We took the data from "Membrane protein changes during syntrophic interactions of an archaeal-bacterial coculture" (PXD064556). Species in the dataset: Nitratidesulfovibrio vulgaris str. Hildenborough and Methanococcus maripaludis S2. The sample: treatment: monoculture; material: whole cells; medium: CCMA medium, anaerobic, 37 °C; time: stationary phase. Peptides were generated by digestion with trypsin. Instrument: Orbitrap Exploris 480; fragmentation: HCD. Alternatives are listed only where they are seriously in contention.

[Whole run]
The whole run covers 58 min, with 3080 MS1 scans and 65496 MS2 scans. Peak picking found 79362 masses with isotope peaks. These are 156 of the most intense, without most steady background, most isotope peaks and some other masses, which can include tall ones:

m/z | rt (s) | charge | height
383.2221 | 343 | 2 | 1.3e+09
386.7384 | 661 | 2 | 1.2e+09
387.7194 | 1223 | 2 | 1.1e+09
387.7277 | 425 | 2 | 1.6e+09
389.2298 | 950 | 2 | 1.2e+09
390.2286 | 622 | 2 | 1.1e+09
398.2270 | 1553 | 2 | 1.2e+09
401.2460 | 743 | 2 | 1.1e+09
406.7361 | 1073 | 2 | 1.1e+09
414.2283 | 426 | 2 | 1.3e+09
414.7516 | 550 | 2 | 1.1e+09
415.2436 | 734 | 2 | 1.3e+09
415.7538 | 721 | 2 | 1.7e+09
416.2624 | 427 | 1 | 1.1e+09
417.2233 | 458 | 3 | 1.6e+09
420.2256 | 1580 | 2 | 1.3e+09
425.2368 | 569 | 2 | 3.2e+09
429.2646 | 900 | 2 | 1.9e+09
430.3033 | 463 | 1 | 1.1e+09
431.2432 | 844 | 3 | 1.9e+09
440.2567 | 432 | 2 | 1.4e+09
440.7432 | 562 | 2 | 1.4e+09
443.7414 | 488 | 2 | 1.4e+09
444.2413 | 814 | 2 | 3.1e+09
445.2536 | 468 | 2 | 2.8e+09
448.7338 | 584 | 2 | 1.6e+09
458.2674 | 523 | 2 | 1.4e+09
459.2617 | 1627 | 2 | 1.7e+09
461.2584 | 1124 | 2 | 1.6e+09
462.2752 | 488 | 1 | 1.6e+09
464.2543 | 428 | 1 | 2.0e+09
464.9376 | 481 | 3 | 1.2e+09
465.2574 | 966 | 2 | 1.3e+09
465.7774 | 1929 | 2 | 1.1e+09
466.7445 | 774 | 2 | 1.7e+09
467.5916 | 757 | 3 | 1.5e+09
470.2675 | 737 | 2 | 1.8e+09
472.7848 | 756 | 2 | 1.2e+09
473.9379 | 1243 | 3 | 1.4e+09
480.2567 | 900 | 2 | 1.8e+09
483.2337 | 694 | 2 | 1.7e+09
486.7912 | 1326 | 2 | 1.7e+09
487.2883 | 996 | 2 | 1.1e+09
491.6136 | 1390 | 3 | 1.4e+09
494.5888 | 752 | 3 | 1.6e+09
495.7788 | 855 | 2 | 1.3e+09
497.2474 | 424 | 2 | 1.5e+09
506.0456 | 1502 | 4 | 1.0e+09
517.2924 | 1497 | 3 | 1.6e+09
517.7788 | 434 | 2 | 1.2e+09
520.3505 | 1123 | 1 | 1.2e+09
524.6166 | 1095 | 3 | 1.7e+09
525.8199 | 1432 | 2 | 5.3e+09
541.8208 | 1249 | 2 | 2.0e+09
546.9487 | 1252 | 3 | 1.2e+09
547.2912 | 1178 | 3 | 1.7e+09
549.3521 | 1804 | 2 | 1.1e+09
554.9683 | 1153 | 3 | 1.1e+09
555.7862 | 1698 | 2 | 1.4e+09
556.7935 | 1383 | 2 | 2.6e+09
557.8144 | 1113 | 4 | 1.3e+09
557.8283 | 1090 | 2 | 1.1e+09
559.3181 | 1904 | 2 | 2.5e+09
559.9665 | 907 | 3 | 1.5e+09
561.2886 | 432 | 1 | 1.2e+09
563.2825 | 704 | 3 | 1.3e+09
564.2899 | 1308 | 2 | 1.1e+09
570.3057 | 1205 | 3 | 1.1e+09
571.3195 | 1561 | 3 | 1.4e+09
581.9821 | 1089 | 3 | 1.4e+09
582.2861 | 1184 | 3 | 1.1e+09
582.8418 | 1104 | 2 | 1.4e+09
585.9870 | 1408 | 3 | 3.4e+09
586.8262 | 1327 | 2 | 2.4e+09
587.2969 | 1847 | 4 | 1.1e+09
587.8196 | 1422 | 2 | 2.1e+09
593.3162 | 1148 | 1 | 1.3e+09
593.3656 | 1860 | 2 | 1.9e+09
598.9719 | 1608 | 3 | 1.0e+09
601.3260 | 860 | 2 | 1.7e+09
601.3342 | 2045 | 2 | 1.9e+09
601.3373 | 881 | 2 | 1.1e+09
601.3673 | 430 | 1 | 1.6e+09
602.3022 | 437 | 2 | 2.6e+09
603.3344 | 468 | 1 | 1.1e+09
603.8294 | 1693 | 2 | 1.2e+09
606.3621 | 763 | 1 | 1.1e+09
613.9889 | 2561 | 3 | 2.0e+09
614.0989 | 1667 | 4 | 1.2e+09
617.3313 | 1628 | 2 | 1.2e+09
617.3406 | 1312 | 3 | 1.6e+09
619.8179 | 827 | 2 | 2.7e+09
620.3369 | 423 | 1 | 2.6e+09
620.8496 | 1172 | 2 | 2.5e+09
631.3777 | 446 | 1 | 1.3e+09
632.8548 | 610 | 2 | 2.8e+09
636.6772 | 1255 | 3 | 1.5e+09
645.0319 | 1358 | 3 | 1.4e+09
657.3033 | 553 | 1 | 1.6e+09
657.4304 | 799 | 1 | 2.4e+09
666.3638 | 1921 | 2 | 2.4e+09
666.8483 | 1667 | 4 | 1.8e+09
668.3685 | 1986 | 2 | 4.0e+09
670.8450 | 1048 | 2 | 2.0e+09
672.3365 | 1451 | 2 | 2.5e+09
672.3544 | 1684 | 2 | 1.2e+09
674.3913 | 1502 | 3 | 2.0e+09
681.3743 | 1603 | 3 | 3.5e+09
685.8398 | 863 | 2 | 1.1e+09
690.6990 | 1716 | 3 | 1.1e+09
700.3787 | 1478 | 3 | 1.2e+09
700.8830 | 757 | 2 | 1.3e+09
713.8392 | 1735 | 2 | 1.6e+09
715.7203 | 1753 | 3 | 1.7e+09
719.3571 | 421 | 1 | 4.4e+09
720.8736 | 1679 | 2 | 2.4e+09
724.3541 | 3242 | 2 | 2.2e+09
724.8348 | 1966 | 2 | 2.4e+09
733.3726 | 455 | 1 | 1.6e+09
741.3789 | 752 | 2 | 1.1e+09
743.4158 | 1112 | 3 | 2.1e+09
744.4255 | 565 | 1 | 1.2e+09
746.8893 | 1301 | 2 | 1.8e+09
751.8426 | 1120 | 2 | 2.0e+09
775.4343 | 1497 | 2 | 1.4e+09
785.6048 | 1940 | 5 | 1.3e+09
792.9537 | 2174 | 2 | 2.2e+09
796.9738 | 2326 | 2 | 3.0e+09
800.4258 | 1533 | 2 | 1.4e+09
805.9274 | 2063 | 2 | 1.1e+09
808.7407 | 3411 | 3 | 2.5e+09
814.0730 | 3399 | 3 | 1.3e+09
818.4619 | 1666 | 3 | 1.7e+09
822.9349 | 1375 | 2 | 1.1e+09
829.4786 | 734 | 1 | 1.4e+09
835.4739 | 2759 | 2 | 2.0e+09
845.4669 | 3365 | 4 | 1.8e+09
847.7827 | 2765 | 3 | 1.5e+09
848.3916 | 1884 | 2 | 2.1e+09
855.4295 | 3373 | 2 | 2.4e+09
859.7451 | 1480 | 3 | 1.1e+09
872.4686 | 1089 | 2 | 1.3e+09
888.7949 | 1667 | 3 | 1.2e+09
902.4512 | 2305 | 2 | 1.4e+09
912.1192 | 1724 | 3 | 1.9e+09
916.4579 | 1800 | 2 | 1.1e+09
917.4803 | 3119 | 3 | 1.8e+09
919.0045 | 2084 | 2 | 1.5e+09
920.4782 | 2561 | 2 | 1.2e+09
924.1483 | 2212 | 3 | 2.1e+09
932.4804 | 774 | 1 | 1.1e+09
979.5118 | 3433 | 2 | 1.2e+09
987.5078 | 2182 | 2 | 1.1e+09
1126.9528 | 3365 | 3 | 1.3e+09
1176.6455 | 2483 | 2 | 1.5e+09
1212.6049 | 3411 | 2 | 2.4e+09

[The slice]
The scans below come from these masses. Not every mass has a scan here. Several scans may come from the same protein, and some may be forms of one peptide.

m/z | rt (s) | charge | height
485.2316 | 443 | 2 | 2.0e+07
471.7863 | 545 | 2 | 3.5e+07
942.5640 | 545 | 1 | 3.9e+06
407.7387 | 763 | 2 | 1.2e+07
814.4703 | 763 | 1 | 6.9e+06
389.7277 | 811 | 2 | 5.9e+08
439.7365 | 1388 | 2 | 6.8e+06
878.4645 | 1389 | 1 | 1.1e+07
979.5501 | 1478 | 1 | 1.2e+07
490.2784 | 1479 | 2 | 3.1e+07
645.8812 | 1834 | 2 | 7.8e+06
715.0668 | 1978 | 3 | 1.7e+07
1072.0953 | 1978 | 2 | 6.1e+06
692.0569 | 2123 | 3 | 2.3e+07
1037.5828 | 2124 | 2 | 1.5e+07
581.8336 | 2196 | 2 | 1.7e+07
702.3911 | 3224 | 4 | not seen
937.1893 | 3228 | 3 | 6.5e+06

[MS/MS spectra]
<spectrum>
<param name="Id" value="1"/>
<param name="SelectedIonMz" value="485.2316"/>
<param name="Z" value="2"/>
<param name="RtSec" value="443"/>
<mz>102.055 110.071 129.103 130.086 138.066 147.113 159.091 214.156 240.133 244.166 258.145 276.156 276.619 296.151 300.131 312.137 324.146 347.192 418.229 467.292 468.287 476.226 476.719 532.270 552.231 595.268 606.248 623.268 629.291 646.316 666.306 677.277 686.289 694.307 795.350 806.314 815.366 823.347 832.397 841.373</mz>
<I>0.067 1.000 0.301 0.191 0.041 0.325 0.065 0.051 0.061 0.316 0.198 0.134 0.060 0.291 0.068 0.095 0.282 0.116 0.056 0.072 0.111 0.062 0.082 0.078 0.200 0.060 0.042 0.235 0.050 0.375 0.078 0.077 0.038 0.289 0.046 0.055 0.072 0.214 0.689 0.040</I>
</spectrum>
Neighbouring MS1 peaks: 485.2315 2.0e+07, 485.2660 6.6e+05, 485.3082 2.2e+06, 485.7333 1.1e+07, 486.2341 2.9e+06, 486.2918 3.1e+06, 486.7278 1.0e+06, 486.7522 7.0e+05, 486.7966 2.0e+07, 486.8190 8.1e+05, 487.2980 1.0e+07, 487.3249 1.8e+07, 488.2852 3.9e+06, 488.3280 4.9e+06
Peak labels:
- y1+, 147.113
- y2+, 276.156
- y3+, 347.192
- y4+, 418.229
- y5+, 532.270
- y6+, 646.316
- y7+, 832.397
- b2+, 324.146
- b4+, 552.231
- b4++, 276.619
- b5+, 623.268
- b5++, 312.137
- b6+, 694.307
- b7+, 823.347
- y1-H2O+, 129.103
- y1-NH3+, 130.086
- y2-H2O+, 258.145
- y6-NH3+, 629.291
- y7-NH3+, 815.366
- b5-NH3+, 606.248
- b6-NH3+, 677.277
- b7-NH3+, 806.314
- a2+, 296.151
- a6+, 666.306
- a7+, 795.350
- precursor-H2O++, 476.226
- precursor-NH3++, 476.719
- int(NNA), 300.131
- immonium E, 102.055
- immonium H, 110.071
- immonium W, 159.091
Sequence: HWNNAAEK [0.99]
From: Precorrin-2 C-20 methyltransferase (cbiL, Q6M0F2)

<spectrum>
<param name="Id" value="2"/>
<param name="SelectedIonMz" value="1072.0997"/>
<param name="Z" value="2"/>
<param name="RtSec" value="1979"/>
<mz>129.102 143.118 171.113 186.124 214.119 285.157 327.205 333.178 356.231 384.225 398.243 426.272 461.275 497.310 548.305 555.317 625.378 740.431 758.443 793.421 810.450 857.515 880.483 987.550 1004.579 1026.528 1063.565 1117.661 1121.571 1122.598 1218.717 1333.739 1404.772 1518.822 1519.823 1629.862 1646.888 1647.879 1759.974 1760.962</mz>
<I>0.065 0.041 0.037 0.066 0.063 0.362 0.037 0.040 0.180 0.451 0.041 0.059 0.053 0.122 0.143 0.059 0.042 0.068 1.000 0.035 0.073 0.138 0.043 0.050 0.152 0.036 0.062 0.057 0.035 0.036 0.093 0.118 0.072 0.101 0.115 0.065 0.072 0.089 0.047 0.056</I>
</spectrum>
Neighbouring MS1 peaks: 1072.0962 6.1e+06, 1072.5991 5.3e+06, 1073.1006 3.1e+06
Peak labels:
- y3+, 333.178
- y4+, 461.275
- y5+, 548.305
- y7+, 758.443
- y8+, 857.515
- y9+, 1004.579
- y10+, 1117.661
- y11+, 1218.717
- y12+, 1333.739
- y13+, 1404.772
- y14+, 1518.822
- y15+, 1646.888
- y16+, 1759.974
- y16++, 880.483
- b2+, 171.113
- b3+, 285.157
- b4+, 384.225
- b5+, 497.310
- b6+, 625.378
- b8+, 810.450
- b10+, 1026.528
- y1-H2O+, 129.102
- y2-H2O+, 186.124
- y7-H2O+, 740.431
- y9-NH3+, 987.550
- y15-NH3+, 1629.862
- b8-NH3+, 793.421
- b11-NH3+, 1122.598
- a2+, 143.118
- a4+, 356.231
- precursor-NH3++, 1063.565
- int(VN), 214.119
- int(NVI), 327.205
- int(VNVI), 426.272
- int(PISKE), 555.317
- y14+ 13C, 1519.823
- y15+ 13C, 1647.879
- y16+ 13C, 1760.962
Sequence: AVNVIQNADTIFVPISKEGK [0.99]
From: Precorrin-2 C-20 methyltransferase (cbiL, Q6M0F2)

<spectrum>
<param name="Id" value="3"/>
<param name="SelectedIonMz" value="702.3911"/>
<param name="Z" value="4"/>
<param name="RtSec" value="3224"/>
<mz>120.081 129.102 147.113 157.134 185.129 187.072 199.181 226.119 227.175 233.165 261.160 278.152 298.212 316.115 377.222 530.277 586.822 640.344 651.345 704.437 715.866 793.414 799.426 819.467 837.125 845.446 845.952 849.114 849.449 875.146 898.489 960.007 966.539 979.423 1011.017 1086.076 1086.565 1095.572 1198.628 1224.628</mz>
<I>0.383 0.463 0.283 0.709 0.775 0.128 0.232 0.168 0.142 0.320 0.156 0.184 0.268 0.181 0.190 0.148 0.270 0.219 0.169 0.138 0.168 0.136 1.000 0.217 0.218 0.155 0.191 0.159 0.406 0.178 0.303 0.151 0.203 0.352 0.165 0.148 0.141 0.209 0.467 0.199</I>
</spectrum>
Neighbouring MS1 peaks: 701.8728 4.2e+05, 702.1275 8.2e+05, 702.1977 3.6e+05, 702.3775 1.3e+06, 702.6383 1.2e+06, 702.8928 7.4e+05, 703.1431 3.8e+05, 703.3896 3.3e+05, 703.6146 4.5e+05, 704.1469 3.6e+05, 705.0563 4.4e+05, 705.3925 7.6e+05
Peak labels:
- y1+, 147.113
- y2+, 278.152
- y3+, 377.222
- y6+, 704.437
- y7+, 819.467
- y8+, 966.539
- y9+, 1095.572
- y10+, 1224.628
- y18++, 1086.076
- y20++, 1198.628
- y20+++, 799.426
- y21+++, 837.125
- y23+++, 898.489
- b2+, 185.129
- b3+, 298.212
- y1-H2O+, 129.102
- a2+, 157.134
- int(IL-CO), 199.181
- int(PQ), 226.119
- int(IL), 227.175
- immonium F, 120.081
Sequence: LAILPQGKDLEKYLEEFDTLIVMK [0.99]
From: Precorrin-2 C-20 methyltransferase (cbiL, Q6M0F2)

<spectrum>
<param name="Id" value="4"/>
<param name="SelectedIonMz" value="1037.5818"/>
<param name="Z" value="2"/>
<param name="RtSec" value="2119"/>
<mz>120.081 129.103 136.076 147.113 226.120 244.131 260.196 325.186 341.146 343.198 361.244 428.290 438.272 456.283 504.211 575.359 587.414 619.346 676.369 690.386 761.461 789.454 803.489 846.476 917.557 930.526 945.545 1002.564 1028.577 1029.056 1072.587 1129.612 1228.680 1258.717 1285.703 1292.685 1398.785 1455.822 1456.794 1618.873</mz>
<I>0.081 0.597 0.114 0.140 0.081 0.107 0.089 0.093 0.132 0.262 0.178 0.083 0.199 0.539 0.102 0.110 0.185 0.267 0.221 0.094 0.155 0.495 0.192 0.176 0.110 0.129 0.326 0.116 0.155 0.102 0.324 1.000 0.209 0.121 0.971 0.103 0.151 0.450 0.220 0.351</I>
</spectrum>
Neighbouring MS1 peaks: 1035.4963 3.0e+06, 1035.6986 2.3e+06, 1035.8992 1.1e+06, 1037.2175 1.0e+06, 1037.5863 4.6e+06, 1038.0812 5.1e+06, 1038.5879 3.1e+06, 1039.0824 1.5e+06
Peak labels:
- y1+, 147.113
- y2+, 260.196
- y3+, 361.244
- y5+, 587.414
- y7+, 803.489
- y10+, 1072.587
- y11+, 1129.612
- y12+, 1228.680
- y13+, 1285.703
- y14+, 1398.785
- y16+, 1618.873
- y18++, 930.526
- b3+, 343.198
- b4+, 456.283
- b5+, 619.346
- b6+, 676.369
- b7+, 789.454
- b8+, 846.476
- b9+, 945.545
- b10+, 1002.564
- y1-H2O+, 129.103
- b3-H2O+, 325.186
- b4-H2O+, 438.272
- a4+, 428.290
- a7+, 761.461
- precursor-H2O++, 1028.577
- precursor-NH3++, 1029.056
- int(DK), 244.131
- immonium Y, 136.076
Sequence: VDKIYGIGVGPGDTDLLTLK [0.99]
From: Precorrin-2 C-20 methyltransferase (cbiL, Q6M0F2)

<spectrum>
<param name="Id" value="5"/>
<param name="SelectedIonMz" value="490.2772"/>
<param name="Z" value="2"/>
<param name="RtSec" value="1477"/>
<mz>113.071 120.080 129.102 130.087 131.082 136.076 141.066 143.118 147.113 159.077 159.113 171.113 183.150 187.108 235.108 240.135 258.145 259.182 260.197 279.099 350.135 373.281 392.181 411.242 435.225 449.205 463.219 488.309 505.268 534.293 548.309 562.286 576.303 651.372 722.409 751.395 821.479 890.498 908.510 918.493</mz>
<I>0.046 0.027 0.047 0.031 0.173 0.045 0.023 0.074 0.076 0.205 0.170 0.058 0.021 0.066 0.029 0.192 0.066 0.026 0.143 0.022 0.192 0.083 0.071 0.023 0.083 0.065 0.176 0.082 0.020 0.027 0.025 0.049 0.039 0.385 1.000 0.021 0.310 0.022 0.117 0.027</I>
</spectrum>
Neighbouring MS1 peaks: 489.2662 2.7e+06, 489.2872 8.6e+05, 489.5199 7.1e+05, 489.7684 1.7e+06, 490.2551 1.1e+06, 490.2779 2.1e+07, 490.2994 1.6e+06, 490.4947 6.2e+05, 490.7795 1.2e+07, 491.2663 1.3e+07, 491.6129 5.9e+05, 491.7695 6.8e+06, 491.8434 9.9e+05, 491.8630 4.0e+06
Peak labels:
- y1+, 147.113
- y2+, 260.197
- y3+, 373.281
- y4+, 488.309
- y5+, 651.372
- y6+, 722.409
- y7+, 821.479
- y7++, 411.242
- y8+, 908.510
- b2+, 159.077
- b3+, 258.145
- y1-H2O+, 129.102
- y1-NH3+, 130.087
- y8-H2O+, 890.498
- b2-H2O+, 141.066
- b3-H2O+, 240.135
- a2+, 131.082
- int(VA-CO), 143.118
- int(SV-CO), 159.113
- int(VA), 171.113
- int(SV), 187.108
- int(AY), 235.108
- int(YD), 279.099
- int(AYD), 350.135
- int(YDI), 392.181
- int(VAYD), 449.205
- int(AYDI), 463.219
- int(YDII), 505.268
- immonium Y, 136.076
Sequence: ASVAYDIIK [0.99]
From: Precorrin-2 C-20 methyltransferase (cbiL, Q6M0F2)

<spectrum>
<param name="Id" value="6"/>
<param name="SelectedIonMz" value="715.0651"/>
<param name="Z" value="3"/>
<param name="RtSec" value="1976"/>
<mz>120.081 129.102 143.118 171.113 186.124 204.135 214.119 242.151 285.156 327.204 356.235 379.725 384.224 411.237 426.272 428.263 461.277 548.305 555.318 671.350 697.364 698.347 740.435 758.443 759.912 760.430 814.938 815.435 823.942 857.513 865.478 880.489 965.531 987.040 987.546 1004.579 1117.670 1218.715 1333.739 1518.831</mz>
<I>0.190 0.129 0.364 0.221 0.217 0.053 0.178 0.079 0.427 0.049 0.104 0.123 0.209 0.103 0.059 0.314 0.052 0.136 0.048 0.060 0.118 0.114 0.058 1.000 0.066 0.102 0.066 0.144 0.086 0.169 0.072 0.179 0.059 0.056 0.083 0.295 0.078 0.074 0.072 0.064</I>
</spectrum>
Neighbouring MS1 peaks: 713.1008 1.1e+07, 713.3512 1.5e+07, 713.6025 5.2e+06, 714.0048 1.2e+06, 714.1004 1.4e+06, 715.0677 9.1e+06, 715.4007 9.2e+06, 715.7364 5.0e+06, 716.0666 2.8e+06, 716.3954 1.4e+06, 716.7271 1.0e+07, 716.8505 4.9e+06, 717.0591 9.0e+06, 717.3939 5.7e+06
Same neutral mass as scan 2, in a different charge state and at about the same time. The peaks in common include scan 2's y7+, y8+, y9+, y10+, y11+, y12+, y14+ and y16++.
Peak labels:
- y2+, 204.135
- y4+, 461.277
- y5+, 548.305
- y7+, 758.443
- y7++, 379.725
- y8+, 857.513
- y9+, 1004.579
- y10+, 1117.670
- y11+, 1218.715
- y12+, 1333.739
- y14+, 1518.831
- y14++, 759.912
- y15++, 823.942
- y16++, 880.489
- y18++, 987.040
- b2+, 171.113
- b3+, 285.156
- b4+, 384.224
- y1-H2O+, 129.102
- y2-H2O+, 186.124
- y7-H2O+, 740.435
- y9-NH3+, 987.546
- y15-H2O++, 814.938
- y15-NH3++, 815.435
- a2+, 143.118
- int(VN), 214.119
- int(IQ), 242.151
- int(NVI), 327.204
- int(VNVI), 426.272
- int(PISKE), 555.318
- immonium F, 120.081
Sequence: AVNVIQNADTIFVPISKEGK [0.99]
From: Precorrin-2 C-20 methyltransferase (cbiL, Q6M0F2)

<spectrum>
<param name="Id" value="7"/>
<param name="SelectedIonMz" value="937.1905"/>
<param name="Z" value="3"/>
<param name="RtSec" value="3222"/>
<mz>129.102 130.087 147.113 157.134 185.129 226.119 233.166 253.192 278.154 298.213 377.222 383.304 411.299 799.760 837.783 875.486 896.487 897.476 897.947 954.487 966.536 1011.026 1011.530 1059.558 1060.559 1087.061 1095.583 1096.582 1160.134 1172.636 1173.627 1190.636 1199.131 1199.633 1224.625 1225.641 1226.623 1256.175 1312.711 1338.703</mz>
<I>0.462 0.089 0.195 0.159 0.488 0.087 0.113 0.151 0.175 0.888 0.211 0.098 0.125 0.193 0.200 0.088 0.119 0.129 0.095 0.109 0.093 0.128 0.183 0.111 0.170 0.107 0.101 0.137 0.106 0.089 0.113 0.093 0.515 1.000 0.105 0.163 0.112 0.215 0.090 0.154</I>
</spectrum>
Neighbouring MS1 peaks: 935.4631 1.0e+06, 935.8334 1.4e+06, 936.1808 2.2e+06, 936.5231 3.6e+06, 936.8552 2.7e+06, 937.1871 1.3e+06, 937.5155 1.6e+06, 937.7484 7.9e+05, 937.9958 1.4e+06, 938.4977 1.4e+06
Peak labels:
- y1+, 147.113
- y2+, 278.154
- y3+, 377.222
- y8+, 966.536
- y9+, 1095.583
- y10+, 1224.625
- b2+, 185.129
- b3+, 298.213
- b4+, 411.299
- y1-H2O+, 129.102
- y1-NH3+, 130.087
- a2+, 157.134
- a4+, 383.304
- y9+ 13C, 1096.582
Sequence: LAILPQGKDLEKYLEEFDTLIVMK picked at isotope +3 [0.80]; else LAILPQ(deam)GKDLEKYLEEFDTLIVMK picked at isotope +2 [0.10]
The extra dalton could be deamidation or an isotope peak.
From: Precorrin-2 C-20 methyltransferase (cbiL, Q6M0F2)

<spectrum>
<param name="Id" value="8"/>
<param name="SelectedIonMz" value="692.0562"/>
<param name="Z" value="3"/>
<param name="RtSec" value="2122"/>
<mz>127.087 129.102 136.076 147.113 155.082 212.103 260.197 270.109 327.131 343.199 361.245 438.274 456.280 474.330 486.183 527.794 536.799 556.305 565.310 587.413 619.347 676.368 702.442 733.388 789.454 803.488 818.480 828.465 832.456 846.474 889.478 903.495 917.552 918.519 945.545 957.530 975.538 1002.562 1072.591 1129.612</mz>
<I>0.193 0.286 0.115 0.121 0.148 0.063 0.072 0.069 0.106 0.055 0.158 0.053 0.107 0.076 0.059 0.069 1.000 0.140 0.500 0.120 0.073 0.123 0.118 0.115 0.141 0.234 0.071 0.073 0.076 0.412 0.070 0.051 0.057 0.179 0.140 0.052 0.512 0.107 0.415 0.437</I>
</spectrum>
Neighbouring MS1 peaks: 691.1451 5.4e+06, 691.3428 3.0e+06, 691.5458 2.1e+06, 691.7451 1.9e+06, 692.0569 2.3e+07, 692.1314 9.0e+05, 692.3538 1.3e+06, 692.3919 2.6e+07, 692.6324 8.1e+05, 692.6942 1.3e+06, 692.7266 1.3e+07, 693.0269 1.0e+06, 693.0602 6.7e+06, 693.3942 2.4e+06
Same neutral mass as scan 4, in a different charge state and at about the same time. Shared peaks include scan 4's b10+, y1+, y2+, y3+, y5+, y7+, y10+ and y11+.
Peak labels:
- y1+, 147.113
- y2+, 260.197
- y3+, 361.245
- y4+, 474.330
- y5+, 587.413
- y6+, 702.442
- y7+, 803.488
- y8+, 918.519
- y9+, 975.538
- y10+, 1072.591
- y10++, 536.799
- y11+, 1129.612
- y11++, 565.310
- b3+, 343.199
- b4+, 456.280
- b5+, 619.347
- b6+, 676.368
- b7+, 789.454
- b8+, 846.474
- b9+, 945.545
- b10+, 1002.562
- y1-H2O+, 129.102
- y9-H2O+, 957.530
- y10-H2O++, 527.794
- y11-H2O++, 556.305
- b4-H2O+, 438.274
- b8-H2O+, 828.465
- a8+, 818.480
- a9+, 917.552
- int(GP-CO), 127.087
- int(GP), 155.082
- int(GPG), 212.103
- int(PGD), 270.109
- int(GPGD), 327.131
- int(PGDTD), 486.183
- immonium Y, 136.076
Sequence: VDKIYGIGVGPGDTDLLTLK [0.99]
From: Precorrin-2 C-20 methyltransferase (cbiL, Q6M0F2)

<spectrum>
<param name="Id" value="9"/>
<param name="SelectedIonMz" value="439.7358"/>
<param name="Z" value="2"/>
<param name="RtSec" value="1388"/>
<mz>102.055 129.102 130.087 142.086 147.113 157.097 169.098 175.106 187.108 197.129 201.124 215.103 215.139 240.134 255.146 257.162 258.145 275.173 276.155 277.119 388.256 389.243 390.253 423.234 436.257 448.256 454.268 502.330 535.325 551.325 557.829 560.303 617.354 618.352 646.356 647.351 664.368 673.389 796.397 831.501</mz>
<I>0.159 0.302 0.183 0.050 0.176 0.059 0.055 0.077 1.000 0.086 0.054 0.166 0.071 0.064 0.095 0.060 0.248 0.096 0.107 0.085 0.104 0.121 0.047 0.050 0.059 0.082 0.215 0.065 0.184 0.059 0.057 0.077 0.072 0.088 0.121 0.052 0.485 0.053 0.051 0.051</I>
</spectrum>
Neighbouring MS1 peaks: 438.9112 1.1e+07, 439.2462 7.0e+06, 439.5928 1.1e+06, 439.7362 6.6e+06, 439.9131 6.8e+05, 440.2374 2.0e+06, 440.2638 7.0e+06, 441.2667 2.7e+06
Peak labels:
- y1+, 147.113
- y2+, 275.173
- y3+, 388.256
- y4+, 535.325
- y5+, 664.368
- b2+, 215.103
- y1-H2O+, 129.102
- y1-NH3+, 130.087
- y2-H2O+, 257.162
- y2-NH3+, 258.145
- y5-H2O+, 646.356
- a2+, 187.108
- int(EF), 277.119
- immonium E, 102.055
Sequence: DVEFLQK [0.99]
From: Precorrin-2 C-20 methyltransferase (cbiL, Q6M0F2)

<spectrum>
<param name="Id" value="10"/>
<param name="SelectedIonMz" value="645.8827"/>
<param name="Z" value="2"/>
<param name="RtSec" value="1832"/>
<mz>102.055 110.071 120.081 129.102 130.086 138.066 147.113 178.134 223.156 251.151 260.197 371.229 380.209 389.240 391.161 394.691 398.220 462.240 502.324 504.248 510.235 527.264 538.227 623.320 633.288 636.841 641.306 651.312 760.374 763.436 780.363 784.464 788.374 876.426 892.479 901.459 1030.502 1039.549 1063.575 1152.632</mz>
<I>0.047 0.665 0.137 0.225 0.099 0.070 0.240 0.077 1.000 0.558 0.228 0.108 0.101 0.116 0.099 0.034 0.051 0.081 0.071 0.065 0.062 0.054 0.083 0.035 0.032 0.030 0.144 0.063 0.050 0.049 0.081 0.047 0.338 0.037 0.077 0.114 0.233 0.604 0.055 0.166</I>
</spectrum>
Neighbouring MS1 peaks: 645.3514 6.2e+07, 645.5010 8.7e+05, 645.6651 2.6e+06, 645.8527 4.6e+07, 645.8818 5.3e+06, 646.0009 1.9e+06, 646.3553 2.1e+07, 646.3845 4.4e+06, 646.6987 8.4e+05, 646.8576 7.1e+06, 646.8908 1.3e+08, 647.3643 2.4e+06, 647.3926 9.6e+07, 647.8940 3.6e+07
Peak labels:
- y1+, 147.113
- y2+, 260.197
- y3+, 389.240
- y4+, 502.324
- y1-H2O+, 129.102
- y1-NH3+, 130.086
- y3-H2O+, 371.229
- immonium E, 102.055
- immonium F, 120.081
Sequence: KRAEVFGLELK picked at isotope +1 [0.75]; else anything else [0.25]

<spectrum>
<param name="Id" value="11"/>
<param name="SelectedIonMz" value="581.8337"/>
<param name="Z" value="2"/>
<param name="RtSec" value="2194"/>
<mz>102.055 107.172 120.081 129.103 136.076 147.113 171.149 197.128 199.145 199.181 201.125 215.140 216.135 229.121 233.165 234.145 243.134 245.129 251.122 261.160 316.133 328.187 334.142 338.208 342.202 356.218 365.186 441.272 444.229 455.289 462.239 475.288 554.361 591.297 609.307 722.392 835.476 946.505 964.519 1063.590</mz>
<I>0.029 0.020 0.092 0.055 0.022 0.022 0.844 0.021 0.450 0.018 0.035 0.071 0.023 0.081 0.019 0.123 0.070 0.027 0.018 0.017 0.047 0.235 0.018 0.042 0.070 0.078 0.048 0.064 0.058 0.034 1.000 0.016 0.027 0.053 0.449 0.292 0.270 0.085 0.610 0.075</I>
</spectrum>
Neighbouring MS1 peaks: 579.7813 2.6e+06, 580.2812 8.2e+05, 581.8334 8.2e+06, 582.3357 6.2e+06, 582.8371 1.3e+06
Peak labels:
- y1+, 147.113
- y2+, 234.145
- y3+, 365.186
- y4+, 462.239
- y5+, 609.307
- y6+, 722.392
- y7+, 835.476
- y8+, 964.519
- y9+, 1063.590
- b2+, 199.145
- b3+, 328.187
- b4+, 441.272
- b5+, 554.361
- y1-H2O+, 129.103
- y2-H2O+, 216.135
- y4-H2O+, 444.229
- y5-H2O+, 591.297
- y8-H2O+, 946.505
- a2+, 171.149
- int(VE-CO), 201.125
- int(EL-CO), 215.140
- int(VE), 229.121
- int(LF-CO), 233.165
- int(EL), 243.134
- int(FP), 245.129
- int(LF), 261.160
- int(PMS), 316.133
- int(ELL-H2O), 338.208
- int(VEL), 342.202
- int(ELL), 356.218
- int(VELL), 455.289
- immonium E, 102.055
- immonium F, 120.081
Sequence: VVELLFPMSK [0.99]
From: Precorrin-2 C-20 methyltransferase (cbiL, Q6M0F2)

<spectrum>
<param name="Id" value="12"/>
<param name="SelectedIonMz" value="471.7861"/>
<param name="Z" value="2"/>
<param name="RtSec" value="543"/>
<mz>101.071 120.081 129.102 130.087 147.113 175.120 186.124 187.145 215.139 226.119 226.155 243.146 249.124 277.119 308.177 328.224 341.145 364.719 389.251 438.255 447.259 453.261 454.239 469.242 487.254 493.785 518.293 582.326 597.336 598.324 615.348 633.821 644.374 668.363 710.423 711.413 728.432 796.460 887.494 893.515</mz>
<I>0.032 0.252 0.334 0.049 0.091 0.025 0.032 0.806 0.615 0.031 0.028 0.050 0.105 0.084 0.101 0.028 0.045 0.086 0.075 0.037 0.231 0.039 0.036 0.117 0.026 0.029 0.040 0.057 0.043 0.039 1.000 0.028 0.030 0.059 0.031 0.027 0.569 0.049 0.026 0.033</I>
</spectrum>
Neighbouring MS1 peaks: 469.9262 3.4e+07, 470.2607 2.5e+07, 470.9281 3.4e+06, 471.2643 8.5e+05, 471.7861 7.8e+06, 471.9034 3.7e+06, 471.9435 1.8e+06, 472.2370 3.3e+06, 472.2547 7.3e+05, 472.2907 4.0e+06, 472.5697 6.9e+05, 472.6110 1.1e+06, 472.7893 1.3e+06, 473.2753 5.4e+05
Peak labels:
- y1+, 147.113
- y3+, 389.251
- y4+, 518.293
- y5+, 615.348
- y5++, 308.177
- y6+, 728.432
- y6++, 364.719
- b2+, 215.139
- b3+, 328.224
- b6+, 668.363
- b7+, 796.460
- y1-H2O+, 129.102
- y1-NH3+, 130.087
- y5-H2O+, 597.336
- y5-NH3+, 598.324
- y6-H2O+, 710.423
- a2+, 187.145
- int(NK), 243.146
- int(PEN), 341.145
- int(PENK), 469.242
Sequence: TIIPENKK [0.99]
From: Precorrin-2 C-20 methyltransferase (cbiL, Q6M0F2)

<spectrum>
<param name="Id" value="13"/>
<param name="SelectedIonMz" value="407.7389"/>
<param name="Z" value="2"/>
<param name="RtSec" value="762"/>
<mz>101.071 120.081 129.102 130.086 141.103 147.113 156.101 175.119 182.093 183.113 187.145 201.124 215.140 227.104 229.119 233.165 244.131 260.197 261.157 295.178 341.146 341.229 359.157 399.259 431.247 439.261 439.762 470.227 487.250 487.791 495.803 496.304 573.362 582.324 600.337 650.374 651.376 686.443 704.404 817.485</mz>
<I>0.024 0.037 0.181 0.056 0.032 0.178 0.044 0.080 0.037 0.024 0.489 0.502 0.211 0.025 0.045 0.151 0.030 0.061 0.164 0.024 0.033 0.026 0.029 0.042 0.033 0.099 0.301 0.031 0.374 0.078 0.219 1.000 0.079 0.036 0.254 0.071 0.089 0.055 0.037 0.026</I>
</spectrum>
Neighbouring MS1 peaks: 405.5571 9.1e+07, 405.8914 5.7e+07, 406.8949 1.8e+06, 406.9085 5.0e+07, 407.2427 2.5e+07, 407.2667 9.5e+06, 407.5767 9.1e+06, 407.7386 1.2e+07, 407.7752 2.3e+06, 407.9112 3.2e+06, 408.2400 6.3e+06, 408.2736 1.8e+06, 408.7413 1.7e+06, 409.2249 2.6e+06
Compared with scan 12, this peptide measures about 128.09 Da lighter. Recurring here: that scan's b2+ and y1+. Shifted by that mass, divided by the ion's charge: scan 12's y3+ to 261.157 (y2+ here), y5+ to 487.250 (y4+ here), y5++ to 244.131 (y4++ here), y6+ to 600.337 (y5+ here).
Peak labels:
- y1+, 147.113
- y2+, 261.157
- y4+, 487.250
- y4++, 244.131
- y5+, 600.337
- b2+, 215.140
- y1-H2O+, 129.102
- y1-NH3+, 130.086
- y4-NH3+, 470.227
- y5-H2O+, 582.324
- a2+, 187.145
- int(PEN), 341.146
Sequence: TIIPENK [0.95]
From: Precorrin-2 C-20 methyltransferase (cbiL, Q6M0F2)

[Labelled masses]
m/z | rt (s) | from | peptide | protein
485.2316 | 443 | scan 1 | HWNNAAEK | cbiL
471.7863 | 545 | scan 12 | TIIPENKK | cbiL
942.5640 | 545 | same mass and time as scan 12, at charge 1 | TIIPENKK | cbiL
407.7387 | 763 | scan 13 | TIIPENK | cbiL
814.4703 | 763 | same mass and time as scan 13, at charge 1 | TIIPENK | cbiL
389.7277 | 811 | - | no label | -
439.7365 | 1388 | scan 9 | DVEFLQK | cbiL
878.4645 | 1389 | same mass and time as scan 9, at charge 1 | DVEFLQK | cbiL
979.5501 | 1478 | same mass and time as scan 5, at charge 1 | ASVAYDIIK | cbiL
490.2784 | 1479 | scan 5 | ASVAYDIIK | cbiL
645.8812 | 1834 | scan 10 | KRAEVFGLELK picked at isotope +1 (uncertain) | -
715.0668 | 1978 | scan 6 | AVNVIQNADTIFVPISKEGK | cbiL
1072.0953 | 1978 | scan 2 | AVNVIQNADTIFVPISKEGK | cbiL
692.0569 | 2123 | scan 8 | VDKIYGIGVGPGDTDLLTLK | cbiL
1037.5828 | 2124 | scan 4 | VDKIYGIGVGPGDTDLLTLK | cbiL
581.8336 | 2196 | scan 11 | VVELLFPMSK | cbiL
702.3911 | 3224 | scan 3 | LAILPQGKDLEKYLEEFDTLIVMK | cbiL
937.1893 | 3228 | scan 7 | LAILPQGKDLEKYLEEFDTLIVMK picked at isotope +3 (uncertain) | cbiL

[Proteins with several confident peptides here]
- Scans 1, 2, 3, 4, 5, 6, 7, 8, 9, 11, 12 and 13: 9 peptides of Precorrin-2 C-20 methyltransferase (cbiL, Q6M0F2). These scans cover residues 2-83 and 146-169 of its 228 residues.